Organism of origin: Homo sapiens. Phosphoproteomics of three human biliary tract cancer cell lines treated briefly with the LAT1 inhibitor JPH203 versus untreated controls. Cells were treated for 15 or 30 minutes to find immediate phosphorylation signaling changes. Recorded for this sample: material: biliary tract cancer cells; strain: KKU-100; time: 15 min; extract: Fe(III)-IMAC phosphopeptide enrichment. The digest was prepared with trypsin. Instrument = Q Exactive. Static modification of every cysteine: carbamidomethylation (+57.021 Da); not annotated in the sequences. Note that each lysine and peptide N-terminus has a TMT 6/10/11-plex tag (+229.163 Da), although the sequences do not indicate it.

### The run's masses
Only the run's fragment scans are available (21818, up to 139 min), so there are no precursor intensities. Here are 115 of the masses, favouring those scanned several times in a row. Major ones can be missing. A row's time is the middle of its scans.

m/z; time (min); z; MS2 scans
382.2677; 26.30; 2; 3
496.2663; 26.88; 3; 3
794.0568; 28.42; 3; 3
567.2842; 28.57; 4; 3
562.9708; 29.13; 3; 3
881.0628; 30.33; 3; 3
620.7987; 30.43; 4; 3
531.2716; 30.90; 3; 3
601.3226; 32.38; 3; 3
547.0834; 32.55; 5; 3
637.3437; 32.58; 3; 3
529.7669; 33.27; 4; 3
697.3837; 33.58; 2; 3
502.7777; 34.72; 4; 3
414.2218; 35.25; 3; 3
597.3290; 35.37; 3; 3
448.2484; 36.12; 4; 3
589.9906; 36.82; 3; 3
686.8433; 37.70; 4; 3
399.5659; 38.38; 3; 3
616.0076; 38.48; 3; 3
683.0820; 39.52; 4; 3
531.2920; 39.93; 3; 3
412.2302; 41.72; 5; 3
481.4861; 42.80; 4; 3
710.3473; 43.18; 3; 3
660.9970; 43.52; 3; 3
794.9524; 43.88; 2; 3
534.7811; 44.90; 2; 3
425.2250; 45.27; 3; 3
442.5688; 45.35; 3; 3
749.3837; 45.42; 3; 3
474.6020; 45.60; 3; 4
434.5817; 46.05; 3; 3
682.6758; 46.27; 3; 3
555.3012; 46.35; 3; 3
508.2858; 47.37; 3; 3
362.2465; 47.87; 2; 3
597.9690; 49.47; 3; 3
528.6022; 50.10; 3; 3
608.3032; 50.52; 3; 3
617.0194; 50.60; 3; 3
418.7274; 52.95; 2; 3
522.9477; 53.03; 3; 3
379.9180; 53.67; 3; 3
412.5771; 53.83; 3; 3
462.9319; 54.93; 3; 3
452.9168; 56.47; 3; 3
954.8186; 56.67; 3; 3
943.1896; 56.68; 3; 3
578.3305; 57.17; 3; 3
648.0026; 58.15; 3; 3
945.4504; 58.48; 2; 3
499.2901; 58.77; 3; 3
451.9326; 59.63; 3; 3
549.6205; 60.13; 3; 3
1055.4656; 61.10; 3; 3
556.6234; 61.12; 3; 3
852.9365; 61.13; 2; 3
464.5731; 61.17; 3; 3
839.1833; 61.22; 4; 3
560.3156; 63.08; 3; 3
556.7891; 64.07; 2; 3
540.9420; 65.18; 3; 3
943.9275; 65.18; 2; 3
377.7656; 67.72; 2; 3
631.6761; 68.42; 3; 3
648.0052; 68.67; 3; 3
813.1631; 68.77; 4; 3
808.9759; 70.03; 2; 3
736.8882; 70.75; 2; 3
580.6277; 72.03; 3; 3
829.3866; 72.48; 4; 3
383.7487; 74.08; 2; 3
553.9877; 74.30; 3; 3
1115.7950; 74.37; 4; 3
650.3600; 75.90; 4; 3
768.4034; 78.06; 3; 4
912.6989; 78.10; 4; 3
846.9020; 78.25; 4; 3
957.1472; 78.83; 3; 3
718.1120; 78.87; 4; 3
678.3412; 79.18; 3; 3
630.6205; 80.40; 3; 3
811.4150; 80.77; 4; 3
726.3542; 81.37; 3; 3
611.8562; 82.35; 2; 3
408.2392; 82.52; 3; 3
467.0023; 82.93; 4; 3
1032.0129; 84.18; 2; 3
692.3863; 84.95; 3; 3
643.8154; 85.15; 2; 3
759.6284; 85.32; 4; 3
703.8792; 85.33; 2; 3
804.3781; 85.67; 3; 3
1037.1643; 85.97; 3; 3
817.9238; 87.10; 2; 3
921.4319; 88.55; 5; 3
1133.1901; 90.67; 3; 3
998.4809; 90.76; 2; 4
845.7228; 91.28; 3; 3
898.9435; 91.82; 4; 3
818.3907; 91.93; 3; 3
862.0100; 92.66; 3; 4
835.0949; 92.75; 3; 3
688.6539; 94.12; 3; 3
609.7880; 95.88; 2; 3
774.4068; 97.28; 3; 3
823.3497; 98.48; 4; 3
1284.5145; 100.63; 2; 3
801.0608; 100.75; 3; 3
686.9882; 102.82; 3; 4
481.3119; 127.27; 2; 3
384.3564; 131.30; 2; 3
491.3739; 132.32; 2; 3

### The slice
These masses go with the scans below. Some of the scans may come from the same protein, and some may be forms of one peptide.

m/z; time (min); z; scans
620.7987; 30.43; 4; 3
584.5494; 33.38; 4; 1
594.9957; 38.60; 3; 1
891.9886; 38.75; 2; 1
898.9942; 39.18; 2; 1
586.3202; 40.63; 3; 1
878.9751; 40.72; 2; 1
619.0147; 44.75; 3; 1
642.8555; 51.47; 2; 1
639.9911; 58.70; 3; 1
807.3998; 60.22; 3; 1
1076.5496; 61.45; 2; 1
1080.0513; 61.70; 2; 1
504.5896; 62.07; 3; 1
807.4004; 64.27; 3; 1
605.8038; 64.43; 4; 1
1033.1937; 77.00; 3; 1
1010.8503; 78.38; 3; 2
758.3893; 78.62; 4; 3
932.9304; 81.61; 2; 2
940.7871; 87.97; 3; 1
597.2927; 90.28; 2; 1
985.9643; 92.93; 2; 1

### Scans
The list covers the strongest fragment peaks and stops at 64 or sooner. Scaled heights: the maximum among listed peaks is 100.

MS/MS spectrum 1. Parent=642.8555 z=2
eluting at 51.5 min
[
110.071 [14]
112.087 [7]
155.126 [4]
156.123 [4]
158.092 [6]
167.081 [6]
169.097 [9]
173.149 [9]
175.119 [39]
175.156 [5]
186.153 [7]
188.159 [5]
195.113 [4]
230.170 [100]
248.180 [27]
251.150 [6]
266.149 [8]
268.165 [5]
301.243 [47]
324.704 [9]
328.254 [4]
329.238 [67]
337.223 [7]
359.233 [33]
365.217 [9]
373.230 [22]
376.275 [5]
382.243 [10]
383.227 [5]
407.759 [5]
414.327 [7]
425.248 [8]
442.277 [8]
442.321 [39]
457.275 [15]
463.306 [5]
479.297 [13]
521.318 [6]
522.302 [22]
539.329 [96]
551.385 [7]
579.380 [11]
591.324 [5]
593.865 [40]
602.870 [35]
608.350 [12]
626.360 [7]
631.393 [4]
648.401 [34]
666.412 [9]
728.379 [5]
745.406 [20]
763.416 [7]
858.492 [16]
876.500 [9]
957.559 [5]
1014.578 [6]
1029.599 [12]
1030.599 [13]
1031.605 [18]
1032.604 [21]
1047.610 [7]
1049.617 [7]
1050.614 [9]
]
ID: VLHS[+79.9663]PPAVR
Confidence in the match: 0.99
Other contenders: -
From: Microtubule cross-linking factor 1 (MTCL1, Q9Y4B5)
Peaks accounted for:
| m/z | ion |
|---|---|
| 230.170 | intact tag |
| 539.329 | y5 |
| 329.238 | b1 |
| 301.243 | a1 |
| 593.865 | precursor-H3PO4 2+ |
| 175.119 | y1 |
| 442.321 | b2 |
| 648.401 | b4-H3PO4 |
| 522.302 | y5-NH3 |
| 373.230 | b5-H3PO4 2+ |
| 745.406 | y7-H3PO4 |
| 858.492 | y8-H3PO4 |
| 457.275 | b7-H3PO4 2+ |
| 110.071 | Imm-H |
| 608.350 | y6-H3PO4 |
| 579.380 | b3 |
| 169.097 | internal-PA |
| 324.704 | b4-H3PO4 2+ |
| 365.217 | internal-PPAV |
| 425.248 | y4-NH3 |
| 266.149 | internal-PPA |
| 442.277 | y4 |
| 414.327 | a2 |
| 551.385 | a3 |
| 112.087 | Imm-R-NH3 |
| 251.150 | internal-LH |
| 158.092 | y1-NH3 |
| 268.165 | internal-PAV |
| 195.113 | internal-PP |

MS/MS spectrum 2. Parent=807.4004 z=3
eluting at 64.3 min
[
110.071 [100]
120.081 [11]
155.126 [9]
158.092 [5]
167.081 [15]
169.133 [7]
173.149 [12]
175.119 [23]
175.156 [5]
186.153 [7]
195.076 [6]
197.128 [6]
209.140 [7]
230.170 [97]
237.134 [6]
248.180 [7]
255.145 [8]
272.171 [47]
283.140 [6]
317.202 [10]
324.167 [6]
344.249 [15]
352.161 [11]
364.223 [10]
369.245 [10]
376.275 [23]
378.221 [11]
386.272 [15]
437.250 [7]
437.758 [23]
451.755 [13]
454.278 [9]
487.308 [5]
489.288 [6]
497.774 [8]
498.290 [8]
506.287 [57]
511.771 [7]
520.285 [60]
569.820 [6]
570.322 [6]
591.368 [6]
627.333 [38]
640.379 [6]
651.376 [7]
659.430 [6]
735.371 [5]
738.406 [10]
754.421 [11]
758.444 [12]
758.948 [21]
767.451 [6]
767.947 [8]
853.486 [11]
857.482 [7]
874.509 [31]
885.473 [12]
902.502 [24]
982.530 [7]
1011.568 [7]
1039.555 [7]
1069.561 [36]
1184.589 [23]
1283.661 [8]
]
ID: RPGQSFHVN[+0.9840]S[+79.9663]EVNSVLSPR
Confidence in the match: 0.60
Other contenders: RPGQSFHVNSEVNSVLS[+79.9663]PR as its M+1 isotope, 0.25
From: Pumilio homolog 1 (PUM1, Q14671)
Peaks accounted for (best match):
| m/z | ion |
|---|---|
| 110.071 | Imm-H |
| 230.170 | intact tag |
| 520.285 | b7 2+ |
| 272.171 | y2 |
| 627.333 | b9 2+ |
| 1069.561 | y10-H3PO4 |
| 874.509 | a6 |
| 902.502 | b6 |
| 175.119 | y1 |
| 1184.589 | y11-H3PO4 |
| 386.272 | b1 |
| 451.755 | b6 2+ |
| 885.473 | b6-NH3 |
| 754.421 | y7-H2O |
| 352.161 | internal-HVN[+0.9840] |
| 120.081 | Imm-F |
| 853.486 | y8-H2O |
| 378.221 | b5 2+ |
| 738.406 | b5-NH3 |
| 454.278 | y4-H2O |
| 255.145 | y2-NH3 |
| 1283.661 | y12-H3PO4 |
| 1039.555 | b7 |
| 1011.568 | a7 |
| 511.771 | b7-NH3 2+ |
| 651.376 | b4-NH3 |
| 209.140 | internal-HV-CO |
| 982.530 | y9-H2O |
| 640.379 | y6-H2O |
| 570.322 | b8 2+ isotope |
| 569.820 | b8 2+ |
| 283.140 | internal-PGQ |
| 237.134 | internal-HV |
| 158.092 | y1-NH3 |

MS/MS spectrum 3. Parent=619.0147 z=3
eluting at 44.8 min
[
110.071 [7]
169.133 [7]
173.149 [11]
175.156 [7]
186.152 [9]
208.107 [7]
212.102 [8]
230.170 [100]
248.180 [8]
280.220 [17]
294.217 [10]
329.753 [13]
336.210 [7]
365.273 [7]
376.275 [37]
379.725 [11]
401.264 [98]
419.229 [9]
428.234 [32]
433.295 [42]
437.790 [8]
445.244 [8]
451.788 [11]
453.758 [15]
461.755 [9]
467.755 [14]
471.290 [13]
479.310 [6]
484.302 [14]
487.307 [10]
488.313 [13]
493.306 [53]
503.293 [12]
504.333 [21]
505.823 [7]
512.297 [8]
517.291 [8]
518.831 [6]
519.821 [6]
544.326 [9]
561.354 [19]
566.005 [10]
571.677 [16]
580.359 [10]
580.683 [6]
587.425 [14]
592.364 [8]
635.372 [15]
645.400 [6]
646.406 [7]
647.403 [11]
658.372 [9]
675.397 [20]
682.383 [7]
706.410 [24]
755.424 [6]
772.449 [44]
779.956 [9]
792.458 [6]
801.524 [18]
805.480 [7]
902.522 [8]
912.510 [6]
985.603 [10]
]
ID: KVDTT[+79.9663]PNQGK
Confidence in the match: 0.95
Other contenders: -
From: Ribosome-binding protein 1 (RRBP1, Q9P2E9)
Peaks accounted for:
| m/z | ion |
|---|---|
| 230.170 | intact tag |
| 401.264 | b3 2+ |
| 493.306 | b5-H3PO4 2+ |
| 772.449 | y5 |
| 433.295 | y2 |
| 376.275 | y1 |
| 675.397 | y4 |
| 561.354 | y3 |
| 801.524 | b3 |
| 587.425 | b1 |
| 451.788 | b4 2+ |
| 294.217 | b1 2+ |
| 985.603 | b5-H3PO4 |
| 544.326 | y3-NH3 |
| 658.372 | y4-NH3 |
| 212.102 | internal-PN |
| 755.424 | y5-NH3 |

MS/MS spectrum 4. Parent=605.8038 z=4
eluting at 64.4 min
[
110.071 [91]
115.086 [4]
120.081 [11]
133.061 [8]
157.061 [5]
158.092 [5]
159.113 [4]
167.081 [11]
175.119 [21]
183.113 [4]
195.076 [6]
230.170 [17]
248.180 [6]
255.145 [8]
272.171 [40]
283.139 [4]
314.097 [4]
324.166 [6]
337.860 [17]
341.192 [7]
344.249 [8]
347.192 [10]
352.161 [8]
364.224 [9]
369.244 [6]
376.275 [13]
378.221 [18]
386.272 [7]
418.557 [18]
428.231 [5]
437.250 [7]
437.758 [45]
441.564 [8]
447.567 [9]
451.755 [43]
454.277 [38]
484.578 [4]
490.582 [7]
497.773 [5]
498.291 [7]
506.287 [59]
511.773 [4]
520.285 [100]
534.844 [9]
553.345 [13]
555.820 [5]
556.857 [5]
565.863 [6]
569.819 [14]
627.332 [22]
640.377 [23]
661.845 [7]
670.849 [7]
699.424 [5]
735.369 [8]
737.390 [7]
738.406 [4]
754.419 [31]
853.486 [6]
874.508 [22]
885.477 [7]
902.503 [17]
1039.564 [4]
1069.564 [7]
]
ID: RPGQSFHVNSEVNSVLS[+79.9663]PR as its M+1 isotope
Confidence in the match: 0.95
Other contenders: -
From: Pumilio homolog 1 (PUM1, Q14671)
Peaks accounted for:
| m/z | ion |
|---|---|
| 520.285 | b7 2+ |
| 110.071 | Imm-H |
| 451.755 | b6 2+ |
| 272.171 | y2 |
| 454.277 | y4-H3PO4 |
| 754.419 | y7-H3PO4 |
| 640.377 | y6-H3PO4 |
| 874.508 | a6 |
| 175.119 | y1 |
| 378.221 | b5 2+ |
| 230.170 | intact tag |
| 902.503 | b6 |
| 569.819 | b8 2+ |
| 553.345 | y5-H3PO4 |
| 120.081 | Imm-F |
| 347.192 | b7 3+ |
| 255.145 | y2-NH3 |
| 386.272 | b1 |
| 661.845 | b10-NH3 2+ |
| 885.477 | b6-NH3 |
| 341.192 | y3-H3PO4 |
| 1069.564 | y10-H3PO4 |
| 853.486 | y8-H3PO4 |
| 158.092 | y1-NH3 |
| 738.406 | b5-NH3 |
| 283.139 | internal-PGQ |
| 1039.564 | b7 |
| 511.773 | b7-NH3 2+ |

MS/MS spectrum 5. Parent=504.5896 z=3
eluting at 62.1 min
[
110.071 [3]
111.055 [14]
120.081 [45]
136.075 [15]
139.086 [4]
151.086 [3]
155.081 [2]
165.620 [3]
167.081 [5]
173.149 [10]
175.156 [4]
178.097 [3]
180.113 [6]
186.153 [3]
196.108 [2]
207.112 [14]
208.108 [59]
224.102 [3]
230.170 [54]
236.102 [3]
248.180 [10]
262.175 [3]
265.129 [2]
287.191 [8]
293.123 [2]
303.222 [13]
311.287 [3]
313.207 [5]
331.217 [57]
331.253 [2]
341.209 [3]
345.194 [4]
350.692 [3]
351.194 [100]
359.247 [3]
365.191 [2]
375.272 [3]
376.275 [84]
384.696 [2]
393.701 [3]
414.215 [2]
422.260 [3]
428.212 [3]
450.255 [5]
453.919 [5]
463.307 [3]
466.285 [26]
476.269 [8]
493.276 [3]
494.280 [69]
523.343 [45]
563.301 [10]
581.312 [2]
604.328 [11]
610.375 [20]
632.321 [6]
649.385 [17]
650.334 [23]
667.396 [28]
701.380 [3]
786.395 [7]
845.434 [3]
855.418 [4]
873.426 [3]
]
ID: TYSS[+79.9663]PGSFK
Confidence in the match: 0.98
Other contenders: -
From: Zinc finger CCHC domain-containing protein 7 (ZCCHC7, Q8N3Z6)
Peaks accounted for:
| m/z | ion |
|---|---|
| 376.275 | y1 |
| 494.280 | b2 |
| 331.217 | b1 |
| 230.170 | intact tag |
| 523.343 | y2 |
| 120.081 | Imm-F |
| 667.396 | y4 |
| 466.285 | a2 |
| 650.334 | b4-H3PO4 |
| 610.375 | y3 |
| 649.385 | y4-H2O |
| 136.075 | Imm-Y |
| 303.222 | a1 |
| 563.301 | b3-H2O |
| 476.269 | b2-H2O |
| 359.247 | y1-NH3 |
| 262.175 | y2 2+ |
| 581.312 | b3 |
| 155.081 | internal-PG |

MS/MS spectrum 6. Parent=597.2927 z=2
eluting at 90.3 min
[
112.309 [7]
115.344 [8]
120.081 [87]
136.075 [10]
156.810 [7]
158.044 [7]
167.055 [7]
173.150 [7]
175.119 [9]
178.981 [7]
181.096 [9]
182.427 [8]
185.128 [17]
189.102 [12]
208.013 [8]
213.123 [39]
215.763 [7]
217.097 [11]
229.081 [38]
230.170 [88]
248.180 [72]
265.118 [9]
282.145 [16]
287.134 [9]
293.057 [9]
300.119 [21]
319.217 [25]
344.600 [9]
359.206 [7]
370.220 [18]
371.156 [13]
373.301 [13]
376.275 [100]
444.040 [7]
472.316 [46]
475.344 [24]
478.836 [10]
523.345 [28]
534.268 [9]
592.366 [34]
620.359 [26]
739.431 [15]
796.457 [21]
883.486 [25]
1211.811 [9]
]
ID: no reliable match

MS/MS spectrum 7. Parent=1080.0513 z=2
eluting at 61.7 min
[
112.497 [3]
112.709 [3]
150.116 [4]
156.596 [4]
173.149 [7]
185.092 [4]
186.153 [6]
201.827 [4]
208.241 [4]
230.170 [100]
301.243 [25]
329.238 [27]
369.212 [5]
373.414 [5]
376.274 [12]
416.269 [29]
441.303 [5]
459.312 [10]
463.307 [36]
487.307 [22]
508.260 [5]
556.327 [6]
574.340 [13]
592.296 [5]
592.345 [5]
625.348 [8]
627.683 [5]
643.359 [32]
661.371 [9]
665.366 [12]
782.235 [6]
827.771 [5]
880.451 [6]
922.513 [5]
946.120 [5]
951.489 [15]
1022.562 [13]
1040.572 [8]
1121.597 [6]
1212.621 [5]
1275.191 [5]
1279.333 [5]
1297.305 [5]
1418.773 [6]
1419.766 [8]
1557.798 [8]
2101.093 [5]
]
ID: VSASS[+79.9663]PSLAVASQSDSK
Confidence in the match: 0.65
Other contenders: VSASSPS[+79.9663]LAVASQSDSK, 0.30
From: Glucocorticoid receptor (NR3C1, P04150)
Peaks accounted for (best match):
| m/z | ion |
|---|---|
| 230.170 | intact tag |
| 463.307 | y2 |
| 643.359 | b5-H3PO4 |
| 416.269 | b2 |
| 329.238 | b1 |
| 301.243 | a1 |
| 487.307 | b3 |
| 951.489 | y7 |
| 574.340 | b4 |
| 376.274 | y1 |
| 665.366 | y4 |
| 459.312 | a3 |
| 1419.766 | y12 isotope |
| 556.327 | b4-H2O |
| 1418.773 | y12 |
| 1121.597 | y9 |
| 880.451 | y6 |
| 369.212 | internal-PSLA |
| 185.092 | internal-PS |

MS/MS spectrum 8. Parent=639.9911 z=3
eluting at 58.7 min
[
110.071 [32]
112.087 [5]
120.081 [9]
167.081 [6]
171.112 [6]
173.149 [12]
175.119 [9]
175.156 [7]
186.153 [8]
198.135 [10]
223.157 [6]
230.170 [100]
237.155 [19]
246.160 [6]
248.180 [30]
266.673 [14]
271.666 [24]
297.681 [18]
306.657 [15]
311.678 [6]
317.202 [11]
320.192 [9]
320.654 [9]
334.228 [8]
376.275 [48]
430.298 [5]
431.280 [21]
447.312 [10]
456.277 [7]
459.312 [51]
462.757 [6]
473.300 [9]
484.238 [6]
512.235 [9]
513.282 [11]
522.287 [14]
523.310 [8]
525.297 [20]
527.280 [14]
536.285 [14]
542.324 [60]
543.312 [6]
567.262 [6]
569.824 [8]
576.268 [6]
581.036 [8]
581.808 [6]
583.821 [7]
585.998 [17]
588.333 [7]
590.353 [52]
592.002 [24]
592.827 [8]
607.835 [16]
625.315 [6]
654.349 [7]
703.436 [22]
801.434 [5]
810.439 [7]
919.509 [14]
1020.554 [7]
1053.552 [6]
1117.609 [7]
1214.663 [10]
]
ID: SRS[+79.9663]PPTSELMM[+15.9949]K
Confidence in the match: 0.95
Other contenders: SRS[+79.9663]PPTSELM[+15.9949]MK, 0.05
From: Centrosomal P4.1-associated protein (CPAP, Q9HC77)
Peaks accounted for (best match):
| m/z | ion |
|---|---|
| 230.170 | intact tag |
| 542.324 | b3-H3PO4 |
| 590.353 | y3-CH4SO |
| 459.312 | y2-CH4SO |
| 376.275 | y1 |
| 271.666 | b3-H3PO4 2+ |
| 703.436 | y4-CH4SO |
| 237.155 | b2 2+ |
| 527.280 | b8-H3PO4 2+ |
| 919.509 | y6-CH4SO |
| 317.202 | b1 |
| 1214.663 | y9-CH4SO |
| 320.192 | b4-H3PO4 2+ |
| 320.654 | b3 2+ |
| 473.300 | b2 |
| 512.235 | internal-PPTSE |
| 523.310 | y2 |
| 1020.554 | y7-CH4SO |
| 583.821 | b9-H3PO4 2+ |
| 1117.609 | y8-CH4SO |
| 456.277 | b2-NH3 |
| 654.349 | y3 |
| 576.268 | b8 2+ |
| 567.262 | b8-H2O 2+ |
| 625.315 | internal-PPTSEL |
| 462.757 | b7-H3PO4 2+ |
| 1053.552 | b8-H3PO4 |
| 112.087 | Imm-R-NH3 |

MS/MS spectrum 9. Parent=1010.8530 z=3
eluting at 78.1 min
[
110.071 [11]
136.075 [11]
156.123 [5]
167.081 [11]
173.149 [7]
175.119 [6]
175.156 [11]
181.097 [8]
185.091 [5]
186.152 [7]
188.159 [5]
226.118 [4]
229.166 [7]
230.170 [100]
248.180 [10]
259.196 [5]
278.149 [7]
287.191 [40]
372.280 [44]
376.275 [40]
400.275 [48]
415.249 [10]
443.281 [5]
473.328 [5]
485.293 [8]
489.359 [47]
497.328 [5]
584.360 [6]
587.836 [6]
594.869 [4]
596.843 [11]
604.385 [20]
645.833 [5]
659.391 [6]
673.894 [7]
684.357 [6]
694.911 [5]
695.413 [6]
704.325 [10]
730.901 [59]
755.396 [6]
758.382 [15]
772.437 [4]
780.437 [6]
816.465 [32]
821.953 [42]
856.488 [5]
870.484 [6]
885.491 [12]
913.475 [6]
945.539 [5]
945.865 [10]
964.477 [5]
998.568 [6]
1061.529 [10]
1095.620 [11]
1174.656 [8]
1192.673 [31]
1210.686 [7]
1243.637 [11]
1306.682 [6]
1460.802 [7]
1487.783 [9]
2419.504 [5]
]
ID: GLPSTSSKEDVT[+79.9663]PPLS[+79.9663]PDDLK
Confidence in the match: 0.99
Other contenders: -
From: Microtubule cross-linking factor 1 (MTCL1, Q9Y4B5)
Peaks accounted for:
| m/z | ion |
|---|---|
| 230.170 | intact tag |
| 730.901 | b10 2+ |
| 400.275 | b2 |
| 489.359 | y2 |
| 372.280 | a2 |
| 821.953 | b12-H3PO4 2+ |
| 376.275 | y1 |
| 287.191 | b1 |
| 816.465 | y5 |
| 1192.673 | y9-H3PO4 |
| 604.385 | y3 |
| 885.491 | y6-H3PO4 |
| 1095.620 | y8-H3PO4 |
| 596.843 | y9-H3PO4 2+ |
| 167.081 | internal-PS-H2O |
| 1460.802 | b10 |
| 870.484 | b13-H3PO4 2+ |
| 584.360 | b4 |
| 998.568 | y7-H3PO4 |
| 780.437 | b11 2+ |
| 497.328 | b3 |
| 259.196 | a1 |
| 185.091 | internal-PS |
| 645.833 | y9 2+ |
| 772.437 | b6 |

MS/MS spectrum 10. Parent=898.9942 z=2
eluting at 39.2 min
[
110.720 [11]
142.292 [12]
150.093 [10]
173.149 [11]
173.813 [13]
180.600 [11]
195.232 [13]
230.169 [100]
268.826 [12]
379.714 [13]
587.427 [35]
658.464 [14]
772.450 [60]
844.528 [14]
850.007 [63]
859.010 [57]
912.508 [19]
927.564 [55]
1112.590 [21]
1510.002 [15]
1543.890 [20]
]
ID: KAEGT[+79.9663]PNQGK
Confidence in the match: 0.99
Other contenders: -
From: Ribosome-binding protein 1 (RRBP1, Q9P2E9)
Peaks accounted for:
| m/z | ion |
|---|---|
| 230.169 | intact tag |
| 850.007 | precursor-H3PO4 2+ |
| 772.450 | y5 |
| 927.564 | b5-H3PO4 |
| 587.427 | b1 |
| 1112.590 | y9-H3PO4 |
| 912.508 | y7-H3PO4 |
| 844.528 | b4 |
| 658.464 | b2 |

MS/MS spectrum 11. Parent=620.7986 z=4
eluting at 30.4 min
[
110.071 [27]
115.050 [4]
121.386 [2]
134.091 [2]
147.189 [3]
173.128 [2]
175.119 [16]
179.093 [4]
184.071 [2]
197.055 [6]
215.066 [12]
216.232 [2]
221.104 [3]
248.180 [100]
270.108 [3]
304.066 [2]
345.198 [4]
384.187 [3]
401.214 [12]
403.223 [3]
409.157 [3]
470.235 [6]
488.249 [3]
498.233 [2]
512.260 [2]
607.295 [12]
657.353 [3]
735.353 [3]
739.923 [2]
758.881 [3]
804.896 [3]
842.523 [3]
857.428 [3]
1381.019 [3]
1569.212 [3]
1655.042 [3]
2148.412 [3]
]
ID: no confident match

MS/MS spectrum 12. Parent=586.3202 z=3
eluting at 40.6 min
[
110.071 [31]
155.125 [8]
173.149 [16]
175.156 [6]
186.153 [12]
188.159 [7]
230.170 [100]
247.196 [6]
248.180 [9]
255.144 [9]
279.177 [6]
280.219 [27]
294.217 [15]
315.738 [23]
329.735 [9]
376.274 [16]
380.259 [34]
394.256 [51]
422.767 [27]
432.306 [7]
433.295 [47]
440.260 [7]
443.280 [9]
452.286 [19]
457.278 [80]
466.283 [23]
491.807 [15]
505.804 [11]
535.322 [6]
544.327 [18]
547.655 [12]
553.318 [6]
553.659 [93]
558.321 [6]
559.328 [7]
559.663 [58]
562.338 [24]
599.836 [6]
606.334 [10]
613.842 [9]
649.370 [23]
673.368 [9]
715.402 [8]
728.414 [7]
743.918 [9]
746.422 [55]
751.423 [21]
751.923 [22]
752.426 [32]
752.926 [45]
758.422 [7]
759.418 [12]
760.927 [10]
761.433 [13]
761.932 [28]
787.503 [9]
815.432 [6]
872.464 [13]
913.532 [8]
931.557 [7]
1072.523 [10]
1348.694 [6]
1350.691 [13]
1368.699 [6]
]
ID: KAEGS[+79.9663]PSEGK
Confidence in the match: 0.99
Other contenders: -
From: Ribosome-binding protein 1 (RRBP1, Q9P2E9)
Peaks accounted for:
| m/z | ion |
|---|---|
| 230.170 | intact tag |
| 553.659 | precursor-H3PO4 3+ |
| 457.278 | b5-H3PO4 2+ |
| 746.422 | y5 |
| 394.256 | b3 2+ |
| 433.295 | y2 |
| 422.767 | b4 2+ |
| 562.338 | y3 |
| 649.370 | y4 |
| 544.327 | y3-H2O |
| 376.274 | y1 |
| 294.217 | b1 2+ |
| 872.464 | y7-H3PO4 |
| 505.804 | b6-H3PO4 2+ |
| 787.503 | b3 |
| 329.735 | b2 2+ |
| 613.842 | b8-H3PO4 2+ |
| 728.414 | y5-H2O |

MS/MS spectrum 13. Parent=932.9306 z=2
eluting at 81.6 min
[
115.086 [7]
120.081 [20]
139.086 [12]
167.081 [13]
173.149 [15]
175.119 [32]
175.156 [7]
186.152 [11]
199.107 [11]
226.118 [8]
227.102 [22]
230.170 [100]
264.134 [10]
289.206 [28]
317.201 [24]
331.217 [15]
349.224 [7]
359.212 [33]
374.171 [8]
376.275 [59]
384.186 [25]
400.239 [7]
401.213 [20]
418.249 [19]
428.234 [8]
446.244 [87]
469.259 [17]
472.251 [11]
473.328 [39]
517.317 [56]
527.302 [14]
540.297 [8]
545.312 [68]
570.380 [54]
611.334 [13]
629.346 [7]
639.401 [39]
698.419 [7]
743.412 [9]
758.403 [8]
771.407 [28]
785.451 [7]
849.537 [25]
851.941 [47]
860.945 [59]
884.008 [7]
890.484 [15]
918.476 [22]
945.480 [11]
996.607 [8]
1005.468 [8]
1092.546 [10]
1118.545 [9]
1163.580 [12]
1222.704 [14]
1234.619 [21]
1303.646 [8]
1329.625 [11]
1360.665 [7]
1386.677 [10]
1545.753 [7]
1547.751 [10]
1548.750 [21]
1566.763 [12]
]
ID: SM[+15.9949]S[+79.9663]AAFCSLLAPER
Confidence in the match: 0.98
Other contenders: -
From: Ras and Rab interactor 1 (RIN1, Q13671)
Peaks accounted for:
| m/z | ion |
|---|---|
| 230.170 | intact tag |
| 175.119 | y1 |
| 289.206 | a1 |
| 384.186 | y3-NH3 |
| 317.201 | b1 |
| 1234.619 | y11 |
| 120.081 | Imm-F |
| 401.213 | y3 |
| 1163.580 | y10 |
| 945.480 | y8 |
| 472.251 | y4 |
| 1092.546 | y9 |
| 1303.646 | y12-H3PO4 |
| 785.451 | y7 |
| 400.239 | b2-CH4SO |
| 698.419 | y6 |

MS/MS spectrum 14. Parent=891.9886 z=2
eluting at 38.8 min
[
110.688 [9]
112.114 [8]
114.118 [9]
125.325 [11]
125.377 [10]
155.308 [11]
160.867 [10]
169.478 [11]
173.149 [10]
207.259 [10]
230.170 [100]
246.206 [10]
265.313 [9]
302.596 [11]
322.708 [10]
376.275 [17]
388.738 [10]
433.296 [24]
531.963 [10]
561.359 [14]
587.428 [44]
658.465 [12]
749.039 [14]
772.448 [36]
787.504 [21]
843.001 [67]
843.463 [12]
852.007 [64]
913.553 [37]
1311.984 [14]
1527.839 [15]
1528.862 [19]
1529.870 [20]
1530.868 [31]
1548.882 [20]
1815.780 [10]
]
ID: KAEGS[+79.9663]PNQGK
Confidence in the match: 0.99
Other contenders: -
From: Ribosome-binding protein 1 (RRBP1, Q9P2E9)
Peaks accounted for:
| m/z | ion |
|---|---|
| 230.170 | intact tag |
| 843.001 | precursor-H3PO4 2+ |
| 587.428 | b1 |
| 913.553 | b5-H3PO4 |
| 772.448 | y5 |
| 433.296 | y2 |
| 787.504 | b3 |
| 376.275 | y1 |
| 561.359 | y3 |
| 658.465 | b2 |

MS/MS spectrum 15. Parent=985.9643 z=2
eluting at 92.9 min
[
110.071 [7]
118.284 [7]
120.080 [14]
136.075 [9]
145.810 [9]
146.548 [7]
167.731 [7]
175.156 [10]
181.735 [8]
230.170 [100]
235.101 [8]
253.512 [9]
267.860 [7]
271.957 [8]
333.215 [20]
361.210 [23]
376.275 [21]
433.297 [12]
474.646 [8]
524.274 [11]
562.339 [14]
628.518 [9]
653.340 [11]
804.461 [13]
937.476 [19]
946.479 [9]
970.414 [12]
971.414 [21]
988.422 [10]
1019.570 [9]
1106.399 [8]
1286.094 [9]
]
ID: MYS[+79.9663]FDDVLEEGK
Confidence in the match: 0.99
Other contenders: -
From: LIM domain only protein 7 (LMO7, Q8WWI1)
Peaks accounted for:
| m/z | ion |
|---|---|
| 230.170 | intact tag |
| 361.210 | b1 |
| 376.275 | y1 |
| 333.215 | a1 |
| 120.080 | Imm-F |
| 562.339 | y3 |
| 804.461 | y5 |
| 970.414 | b6-H3PO4 |
| 433.297 | y2 |
| 524.274 | b2 |
| 136.075 | Imm-Y |

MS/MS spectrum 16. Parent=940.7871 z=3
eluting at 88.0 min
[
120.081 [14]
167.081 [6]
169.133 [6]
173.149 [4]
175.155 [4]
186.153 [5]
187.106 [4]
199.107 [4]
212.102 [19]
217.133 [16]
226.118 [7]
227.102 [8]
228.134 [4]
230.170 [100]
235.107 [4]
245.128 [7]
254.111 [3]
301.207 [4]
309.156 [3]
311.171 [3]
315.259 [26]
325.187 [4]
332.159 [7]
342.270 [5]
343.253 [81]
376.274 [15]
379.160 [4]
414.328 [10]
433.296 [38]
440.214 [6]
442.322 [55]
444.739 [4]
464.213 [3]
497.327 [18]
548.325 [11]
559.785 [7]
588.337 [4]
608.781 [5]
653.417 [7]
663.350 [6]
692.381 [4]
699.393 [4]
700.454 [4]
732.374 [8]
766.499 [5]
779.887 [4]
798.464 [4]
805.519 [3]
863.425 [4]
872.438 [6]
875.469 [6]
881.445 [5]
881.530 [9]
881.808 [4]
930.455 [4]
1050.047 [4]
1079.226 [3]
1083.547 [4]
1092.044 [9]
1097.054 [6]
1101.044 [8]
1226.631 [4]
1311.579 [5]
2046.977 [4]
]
ID: IVPNIDAGS[+79.9663]IISDTERS[+79.9663]DDGK
Confidence in the match: 0.60
Other contenders: IVPNIDAGSIIS[+79.9663]DTERS[+79.9663]DDGK, 0.35
From: Neurobeachin (NBEA, Q8NFP9)
Peaks accounted for (best match):
| m/z | ion |
|---|---|
| 230.170 | intact tag |
| 343.253 | b1 |
| 442.322 | b2 |
| 433.296 | y2 |
| 315.259 | a1 |
| 212.102 | internal-PN |
| 376.274 | y1 |
| 548.325 | y3 |
| 414.328 | a2 |
| 881.530 | b6 |
| 732.374 | y5-H3PO4 |
| 559.785 | y8-H3PO4 2+ |
| 653.417 | b4 |
| 440.214 | internal-PNID |
| 663.350 | y4 |
| 766.499 | b5 |
| 325.187 | internal-PNI |
| 228.134 | internal-NI |
| 444.739 | y6-H3PO4 2+ |
| 311.171 | internal-VPN |

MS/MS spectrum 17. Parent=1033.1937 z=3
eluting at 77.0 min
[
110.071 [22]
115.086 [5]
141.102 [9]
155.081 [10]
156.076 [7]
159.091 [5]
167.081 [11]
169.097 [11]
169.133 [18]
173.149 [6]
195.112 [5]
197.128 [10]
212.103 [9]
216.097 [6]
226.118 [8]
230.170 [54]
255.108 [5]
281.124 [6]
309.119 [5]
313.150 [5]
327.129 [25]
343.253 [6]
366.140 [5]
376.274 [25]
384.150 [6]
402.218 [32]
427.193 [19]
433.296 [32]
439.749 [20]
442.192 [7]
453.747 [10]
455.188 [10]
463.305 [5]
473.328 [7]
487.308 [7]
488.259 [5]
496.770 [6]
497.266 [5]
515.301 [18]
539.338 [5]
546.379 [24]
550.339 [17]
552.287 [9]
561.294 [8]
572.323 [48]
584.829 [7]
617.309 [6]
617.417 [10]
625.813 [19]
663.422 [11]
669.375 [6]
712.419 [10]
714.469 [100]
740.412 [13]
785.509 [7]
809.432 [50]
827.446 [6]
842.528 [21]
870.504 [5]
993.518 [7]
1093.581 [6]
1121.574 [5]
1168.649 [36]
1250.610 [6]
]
ID: GDLGPAS[+79.9663]PSQELGSQPVPGGDGAPALGK
Confidence in the match: 0.80
Other contenders: GDLGPASPS[+79.9663]QELGSQPVPGGDGAPALGK, 0.15
From: Taperin (TPRN, Q4KMQ1)
Peaks accounted for (best match):
| m/z | ion |
|---|---|
| 714.469 | y5 |
| 230.170 | intact tag |
| 809.432 | b7-H3PO4 |
| 572.323 | b4 |
| 1168.649 | y11 |
| 433.296 | y2 |
| 402.218 | b2 |
| 376.274 | y1 |
| 327.129 | internal-PGGD |
| 546.379 | y3 |
| 842.528 | y7 |
| 169.133 | internal-PV-CO |
| 515.301 | b3 |
| 740.412 | b6 |
| 169.097 | internal-PA |
| 455.188 | internal-PGGDGA |
| 712.419 | a6 |
| 197.128 | internal-PV |
| 617.417 | y4 |
| 155.081 | internal-GP |
| 212.103 | internal-PGG |
| 141.102 | internal-PA-CO |
| 226.118 | internal-QP |
| 584.829 | y11 2+ |
| 785.509 | y6 |
| 993.518 | b9-H3PO4 |
| 442.192 | internal-PSQE |
| 487.308 | a3 |
| 669.375 | b5 |
| 384.150 | internal-PGGDG |
| 216.097 | internal-SQ |
| 1250.610 | b11-H3PO4 |
| 313.150 | internal-PSQ |
| 1121.574 | b10-H3PO4 |

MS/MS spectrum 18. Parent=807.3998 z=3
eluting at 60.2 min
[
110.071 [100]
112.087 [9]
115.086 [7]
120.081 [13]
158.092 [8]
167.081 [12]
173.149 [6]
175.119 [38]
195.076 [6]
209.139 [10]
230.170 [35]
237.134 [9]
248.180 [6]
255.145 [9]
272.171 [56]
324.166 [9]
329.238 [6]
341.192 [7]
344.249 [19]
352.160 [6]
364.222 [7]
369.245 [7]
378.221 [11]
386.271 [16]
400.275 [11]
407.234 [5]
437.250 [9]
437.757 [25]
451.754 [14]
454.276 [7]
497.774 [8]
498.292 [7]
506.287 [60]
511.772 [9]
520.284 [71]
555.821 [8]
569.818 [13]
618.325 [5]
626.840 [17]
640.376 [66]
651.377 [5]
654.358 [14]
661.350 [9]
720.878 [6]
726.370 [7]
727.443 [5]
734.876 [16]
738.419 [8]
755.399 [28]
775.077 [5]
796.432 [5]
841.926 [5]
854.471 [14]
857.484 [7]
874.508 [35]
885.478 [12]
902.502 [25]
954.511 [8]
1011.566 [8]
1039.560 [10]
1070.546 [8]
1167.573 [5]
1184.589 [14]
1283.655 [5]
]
ID: RPGQSFHVNSEVN[+0.9840]S[+79.9663]VLSPR
Confidence in the match: 0.90
Other contenders: -
From: Pumilio homolog 1 (PUM1, Q14671)
Peaks accounted for:
| m/z | ion |
|---|---|
| 110.071 | Imm-H |
| 520.284 | b7 2+ |
| 640.376 | y6-H3PO4 |
| 272.171 | y2 |
| 175.119 | y1 |
| 230.170 | intact tag |
| 874.508 | a6 |
| 755.399 | y7-H3PO4 |
| 902.502 | b6 |
| 626.840 | b9 2+ |
| 386.271 | b1 |
| 734.876 | b11 2+ |
| 451.754 | b6 2+ |
| 1184.589 | y11-H3PO4 |
| 854.471 | y8-H3PO4 |
| 120.081 | Imm-F |
| 569.818 | b8 2+ |
| 885.478 | b6-NH3 |
| 378.221 | b5 2+ |
| 209.139 | internal-HV-CO |
| 1039.560 | b7 |
| 112.087 | Imm-R-NH3 |
| 511.772 | b7-NH3 2+ |
| 661.350 | b10-H2O 2+ |
| 255.145 | y2-NH3 |
| 237.134 | internal-HV |
| 1070.546 | y10-H3PO4 |
| 158.092 | y1-NH3 |
| 1011.566 | a7 |
| 341.192 | y3-H2O |
| 454.276 | y4-H2O |
| 726.370 | b11-NH3 2+ |
| 1283.655 | y12-H3PO4 |
| 618.325 | b9-NH3 2+ |
| 651.377 | b4-NH3 |
| 841.926 | b13 2+ |

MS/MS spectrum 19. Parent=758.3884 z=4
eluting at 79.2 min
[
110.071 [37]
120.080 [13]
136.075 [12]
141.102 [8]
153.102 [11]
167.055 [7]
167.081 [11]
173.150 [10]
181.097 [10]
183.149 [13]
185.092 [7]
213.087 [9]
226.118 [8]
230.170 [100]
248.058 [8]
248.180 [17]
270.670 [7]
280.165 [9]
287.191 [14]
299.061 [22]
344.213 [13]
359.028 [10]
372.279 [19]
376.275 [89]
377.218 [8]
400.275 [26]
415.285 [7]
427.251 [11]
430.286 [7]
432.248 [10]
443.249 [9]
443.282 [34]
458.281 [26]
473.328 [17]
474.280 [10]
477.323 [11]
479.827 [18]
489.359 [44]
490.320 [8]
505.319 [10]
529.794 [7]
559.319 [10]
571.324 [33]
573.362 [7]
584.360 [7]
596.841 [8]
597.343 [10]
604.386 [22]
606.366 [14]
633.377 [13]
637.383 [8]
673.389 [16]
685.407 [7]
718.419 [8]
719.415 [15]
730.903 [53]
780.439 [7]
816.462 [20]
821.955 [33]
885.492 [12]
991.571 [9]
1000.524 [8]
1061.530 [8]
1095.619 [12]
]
Same neutral mass as scan 9, in a different charge state. The peaks in common include scan 9's b2, b4, b10 2+, b11 2+, y1, y2, y3 and y5.
ID: GLPSTSSKEDVT[+79.9663]PPLS[+79.9663]PDDLK
Confidence in the match: 0.99
Other contenders: -
From: Microtubule cross-linking factor 1 (MTCL1, Q9Y4B5)
Peaks accounted for:
| m/z | ion |
|---|---|
| 230.170 | intact tag |
| 376.275 | y1 |
| 730.903 | b10 2+ |
| 489.359 | y2 |
| 821.955 | b12-H3PO4 2+ |
| 400.275 | b2 |
| 604.386 | y3 |
| 816.462 | y5 |
| 372.279 | a2 |
| 673.389 | b9 2+ |
| 719.415 | y4 |
| 287.191 | b1 |
| 633.377 | internal-TSSK |
| 885.492 | y6-H3PO4 |
| 1095.619 | y8-H3PO4 |
| 597.343 | y9-H3PO4 2+ isotope |
| 443.249 | y6-H3PO4 2+ |
| 596.841 | y9-H3PO4 2+ |
| 584.360 | b4 |
| 780.439 | b11 2+ |
| 685.407 | b5 |

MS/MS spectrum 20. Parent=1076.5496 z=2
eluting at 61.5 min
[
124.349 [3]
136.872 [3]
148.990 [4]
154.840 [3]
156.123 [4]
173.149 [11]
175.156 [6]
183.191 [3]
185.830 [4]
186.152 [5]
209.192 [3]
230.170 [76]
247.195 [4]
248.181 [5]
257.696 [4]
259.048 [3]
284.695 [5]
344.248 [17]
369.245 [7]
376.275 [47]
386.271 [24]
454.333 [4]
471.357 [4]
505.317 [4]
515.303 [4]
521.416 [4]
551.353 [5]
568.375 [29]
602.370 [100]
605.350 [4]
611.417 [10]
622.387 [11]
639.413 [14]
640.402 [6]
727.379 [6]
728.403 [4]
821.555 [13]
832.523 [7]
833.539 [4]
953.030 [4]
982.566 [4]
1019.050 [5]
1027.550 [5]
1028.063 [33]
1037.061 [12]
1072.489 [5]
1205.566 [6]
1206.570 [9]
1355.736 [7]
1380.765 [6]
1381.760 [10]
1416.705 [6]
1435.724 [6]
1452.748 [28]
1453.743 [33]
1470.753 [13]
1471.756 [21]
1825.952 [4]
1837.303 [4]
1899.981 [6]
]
ID: RLS[+79.9663]APLPSSCGDPEK
Confidence in the match: 0.98
Other contenders: -
From: E3 ubiquitin-protein ligase RNF31 (RNF31, Q96EP0)
Peaks accounted for:
| m/z | ion |
|---|---|
| 602.370 | y3 |
| 230.170 | intact tag |
| 376.275 | y1 |
| 1453.743 | b12-H3PO4 isotope |
| 568.375 | b3-H3PO4 |
| 1452.748 | b12-H3PO4 |
| 386.271 | b1 |
| 639.413 | b4-H3PO4 |
| 1205.566 | y9 |
| 1027.550 | precursor-H3PO4 2+ |
| 471.357 | a2 |
| 505.317 | y2 |

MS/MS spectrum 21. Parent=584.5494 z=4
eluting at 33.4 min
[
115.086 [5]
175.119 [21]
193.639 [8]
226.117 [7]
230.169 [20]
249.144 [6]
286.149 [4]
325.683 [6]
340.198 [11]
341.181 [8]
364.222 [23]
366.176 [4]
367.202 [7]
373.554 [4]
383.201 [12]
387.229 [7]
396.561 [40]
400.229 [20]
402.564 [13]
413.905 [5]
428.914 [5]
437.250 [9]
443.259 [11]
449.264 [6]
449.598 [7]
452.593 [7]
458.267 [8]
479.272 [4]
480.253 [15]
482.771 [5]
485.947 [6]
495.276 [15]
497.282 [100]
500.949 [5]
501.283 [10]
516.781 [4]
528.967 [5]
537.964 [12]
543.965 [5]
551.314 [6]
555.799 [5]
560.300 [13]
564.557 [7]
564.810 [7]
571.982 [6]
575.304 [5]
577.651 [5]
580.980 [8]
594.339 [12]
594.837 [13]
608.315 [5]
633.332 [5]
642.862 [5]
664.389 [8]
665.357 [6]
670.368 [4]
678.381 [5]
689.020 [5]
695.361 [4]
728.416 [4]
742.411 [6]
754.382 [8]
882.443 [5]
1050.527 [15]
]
ID: RSCQKS[+79.9663]PAQQEPPQR
Confidence in the match: 0.98
Other contenders: -
From: AF4/FMR2 family member 1 (AFF1, P51825)
Peaks accounted for:
| m/z | ion |
|---|---|
| 497.282 | y4 |
| 175.119 | y1 |
| 230.169 | intact tag |
| 400.229 | y3 |
| 1050.527 | y9 |
| 480.253 | y4-NH3 |
| 594.837 | b6-H3PO4 2+ isotope |
| 383.201 | y3-NH3 |
| 594.339 | b6-H3PO4 2+ |
| 193.639 | b1 2+ |
| 754.382 | y6 |
| 226.117 | internal-PQ |
| 551.314 | b5-NH3 2+ |
| 742.411 | b9-H3PO4 2+ |
| 249.144 | y4 2+ |
| 678.381 | b8-H3PO4 2+ |
| 608.315 | y5-H2O |
| 633.332 | b3 |
| 882.443 | y7 |
| 642.862 | b7-H3PO4 2+ |
| 479.272 | y4-H2O |
| 286.149 | y2-NH3 |
| 373.554 | b5 3+ |

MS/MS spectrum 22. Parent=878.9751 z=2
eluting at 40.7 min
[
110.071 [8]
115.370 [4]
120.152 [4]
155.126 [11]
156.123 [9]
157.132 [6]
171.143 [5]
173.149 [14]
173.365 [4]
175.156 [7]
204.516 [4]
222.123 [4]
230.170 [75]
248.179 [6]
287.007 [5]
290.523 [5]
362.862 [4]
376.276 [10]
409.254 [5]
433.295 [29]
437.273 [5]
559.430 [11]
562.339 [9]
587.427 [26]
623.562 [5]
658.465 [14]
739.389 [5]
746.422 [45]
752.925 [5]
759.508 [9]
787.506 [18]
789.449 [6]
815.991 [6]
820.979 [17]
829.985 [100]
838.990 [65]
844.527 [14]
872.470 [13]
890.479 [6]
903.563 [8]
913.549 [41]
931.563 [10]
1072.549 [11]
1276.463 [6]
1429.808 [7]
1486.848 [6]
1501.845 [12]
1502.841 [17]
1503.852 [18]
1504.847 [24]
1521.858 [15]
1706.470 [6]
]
Same neutral mass as scan 12, at another charge and at about the same time. The peaks in common include that scan's b3, y1, y2, y3 and y5.
ID: KAEGS[+79.9663]PSEGK
Confidence in the match: 0.98
Other contenders: -
From: Ribosome-binding protein 1 (RRBP1, Q9P2E9)
Peaks accounted for:
| m/z | ion |
|---|---|
| 829.985 | precursor-H3PO4 2+ |
| 230.170 | intact tag |
| 746.422 | y5 |
| 913.549 | b5-H3PO4 |
| 433.295 | y2 |
| 587.427 | b1 |
| 787.506 | b3 |
| 658.465 | b2 |
| 844.527 | b4 |
| 872.470 | y7-H3PO4 |
| 1072.549 | y9-H3PO4 |
| 559.430 | a1 |
| 376.276 | y1 |
| 759.508 | a3 |
| 562.339 | y3 |

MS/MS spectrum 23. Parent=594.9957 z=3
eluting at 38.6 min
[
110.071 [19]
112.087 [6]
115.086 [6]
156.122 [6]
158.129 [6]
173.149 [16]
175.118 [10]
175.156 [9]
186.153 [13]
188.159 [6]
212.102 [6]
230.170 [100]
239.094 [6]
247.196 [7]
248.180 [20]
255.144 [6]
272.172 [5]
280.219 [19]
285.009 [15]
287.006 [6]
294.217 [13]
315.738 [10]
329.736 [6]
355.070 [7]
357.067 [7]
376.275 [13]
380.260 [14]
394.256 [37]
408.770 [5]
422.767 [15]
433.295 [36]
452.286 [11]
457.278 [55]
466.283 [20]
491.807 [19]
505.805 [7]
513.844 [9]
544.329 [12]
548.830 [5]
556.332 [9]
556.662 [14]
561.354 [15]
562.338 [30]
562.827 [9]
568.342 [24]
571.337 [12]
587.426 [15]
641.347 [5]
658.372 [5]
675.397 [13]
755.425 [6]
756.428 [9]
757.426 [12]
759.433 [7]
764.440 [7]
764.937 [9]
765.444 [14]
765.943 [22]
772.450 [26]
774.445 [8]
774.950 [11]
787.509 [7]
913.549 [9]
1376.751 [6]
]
The same neutral mass as scan 14, in a different charge state and at about the same time. The peaks in common include scan 14's b1, b3, y1, y2, y3 and y5.
ID: KAEGS[+79.9663]PNQGK
Confidence in the match: 0.99
Other contenders: -
From: Ribosome-binding protein 1 (RRBP1, Q9P2E9)
Peaks accounted for:
| m/z | ion |
|---|---|
| 230.170 | intact tag |
| 457.278 | b5-H3PO4 2+ |
| 394.256 | b3 2+ |
| 433.295 | y2 |
| 562.338 | precursor-H3PO4 3+ |
| 772.450 | y5 |
| 422.767 | b4 2+ |
| 587.426 | b1 |
| 561.354 | y3 |
| 294.217 | b1 2+ |
| 376.275 | y1 |
| 675.397 | y4 |
| 544.329 | y3-NH3 |
| 913.549 | b5-H3PO4 |
| 562.827 | b7-H3PO4 2+ |
| 787.509 | b3 |
| 505.805 | b6-H3PO4 2+ |
| 329.736 | b2 2+ |
| 755.425 | y5-NH3 |
| 658.372 | y4-NH3 |

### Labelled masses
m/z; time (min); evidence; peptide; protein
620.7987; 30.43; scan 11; unlabelled; -
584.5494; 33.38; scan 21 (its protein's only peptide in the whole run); RSCQKS[+79.9663]PAQQEPPQR; AFF1 (rests on one peptide)
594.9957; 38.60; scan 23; KAEGS[+79.9663]PNQGK; RRBP1
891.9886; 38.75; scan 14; KAEGS[+79.9663]PNQGK; RRBP1
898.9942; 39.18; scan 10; KAEGT[+79.9663]PNQGK; RRBP1
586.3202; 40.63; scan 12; KAEGS[+79.9663]PSEGK; RRBP1
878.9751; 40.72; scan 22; KAEGS[+79.9663]PSEGK; RRBP1
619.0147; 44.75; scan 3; KVDTT[+79.9663]PNQGK; RRBP1
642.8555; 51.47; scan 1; VLHS[+79.9663]PPAVR; MTCL1
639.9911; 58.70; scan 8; SRS[+79.9663]PPTSELMM[+15.9949]K (site uncertain); CPAP
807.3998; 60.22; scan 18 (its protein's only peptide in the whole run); RPGQSFHVNSEVN[+0.9840]S[+79.9663]VLSPR; PUM1 (rests on one peptide)
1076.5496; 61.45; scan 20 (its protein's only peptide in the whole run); RLS[+79.9663]APLPSSCGDPEK; RNF31 (rests on one peptide)
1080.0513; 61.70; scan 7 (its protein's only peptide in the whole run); VSASS[+79.9663]PSLAVASQSDSK (site uncertain); NR3C1 (rests on one peptide)
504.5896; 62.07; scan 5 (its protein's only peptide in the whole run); TYSS[+79.9663]PGSFK; ZCCHC7 (rests on one peptide)
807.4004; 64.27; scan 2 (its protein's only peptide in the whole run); RPGQSFHVN[+0.9840]S[+79.9663]EVNSVLSPR (modification uncertain); PUM1 (rests on one peptide)
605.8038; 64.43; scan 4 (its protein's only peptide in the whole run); RPGQSFHVNSEVNSVLS[+79.9663]PR as its M+1 isotope; PUM1 (rests on one peptide)
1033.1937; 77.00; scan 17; GDLGPAS[+79.9663]PSQELGSQPVPGGDGAPALGK (site uncertain); TPRN
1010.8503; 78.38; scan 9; GLPSTSSKEDVT[+79.9663]PPLS[+79.9663]PDDLK; MTCL1
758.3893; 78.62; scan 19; GLPSTSSKEDVT[+79.9663]PPLS[+79.9663]PDDLK; MTCL1
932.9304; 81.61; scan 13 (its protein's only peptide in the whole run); SM[+15.9949]S[+79.9663]AAFCSLLAPER; RIN1 (rests on one peptide)
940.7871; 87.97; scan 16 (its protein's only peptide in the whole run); IVPNIDAGS[+79.9663]IISDTERS[+79.9663]DDGK (site uncertain); NBEA (rests on one peptide)
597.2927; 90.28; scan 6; unlabelled; -
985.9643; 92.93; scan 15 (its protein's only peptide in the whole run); MYS[+79.9663]FDDVLEEGK; LMO7 (rests on one peptide)

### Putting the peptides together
- Scans 1, 9 and 19: 2 peptides of Microtubule cross-linking factor 1 (MTCL1, Q9Y4B5). These scans cover residues 1406-1426 and 1511-1519 of its 1905 residues.
- Scans 3, 10, 12, 14, 22 and 23: 4 peptides of Ribosome-binding protein 1 (RRBP1, Q9P2E9). These scans cover residues 221-230, 271-280 and 569-588 of its 1410 residues.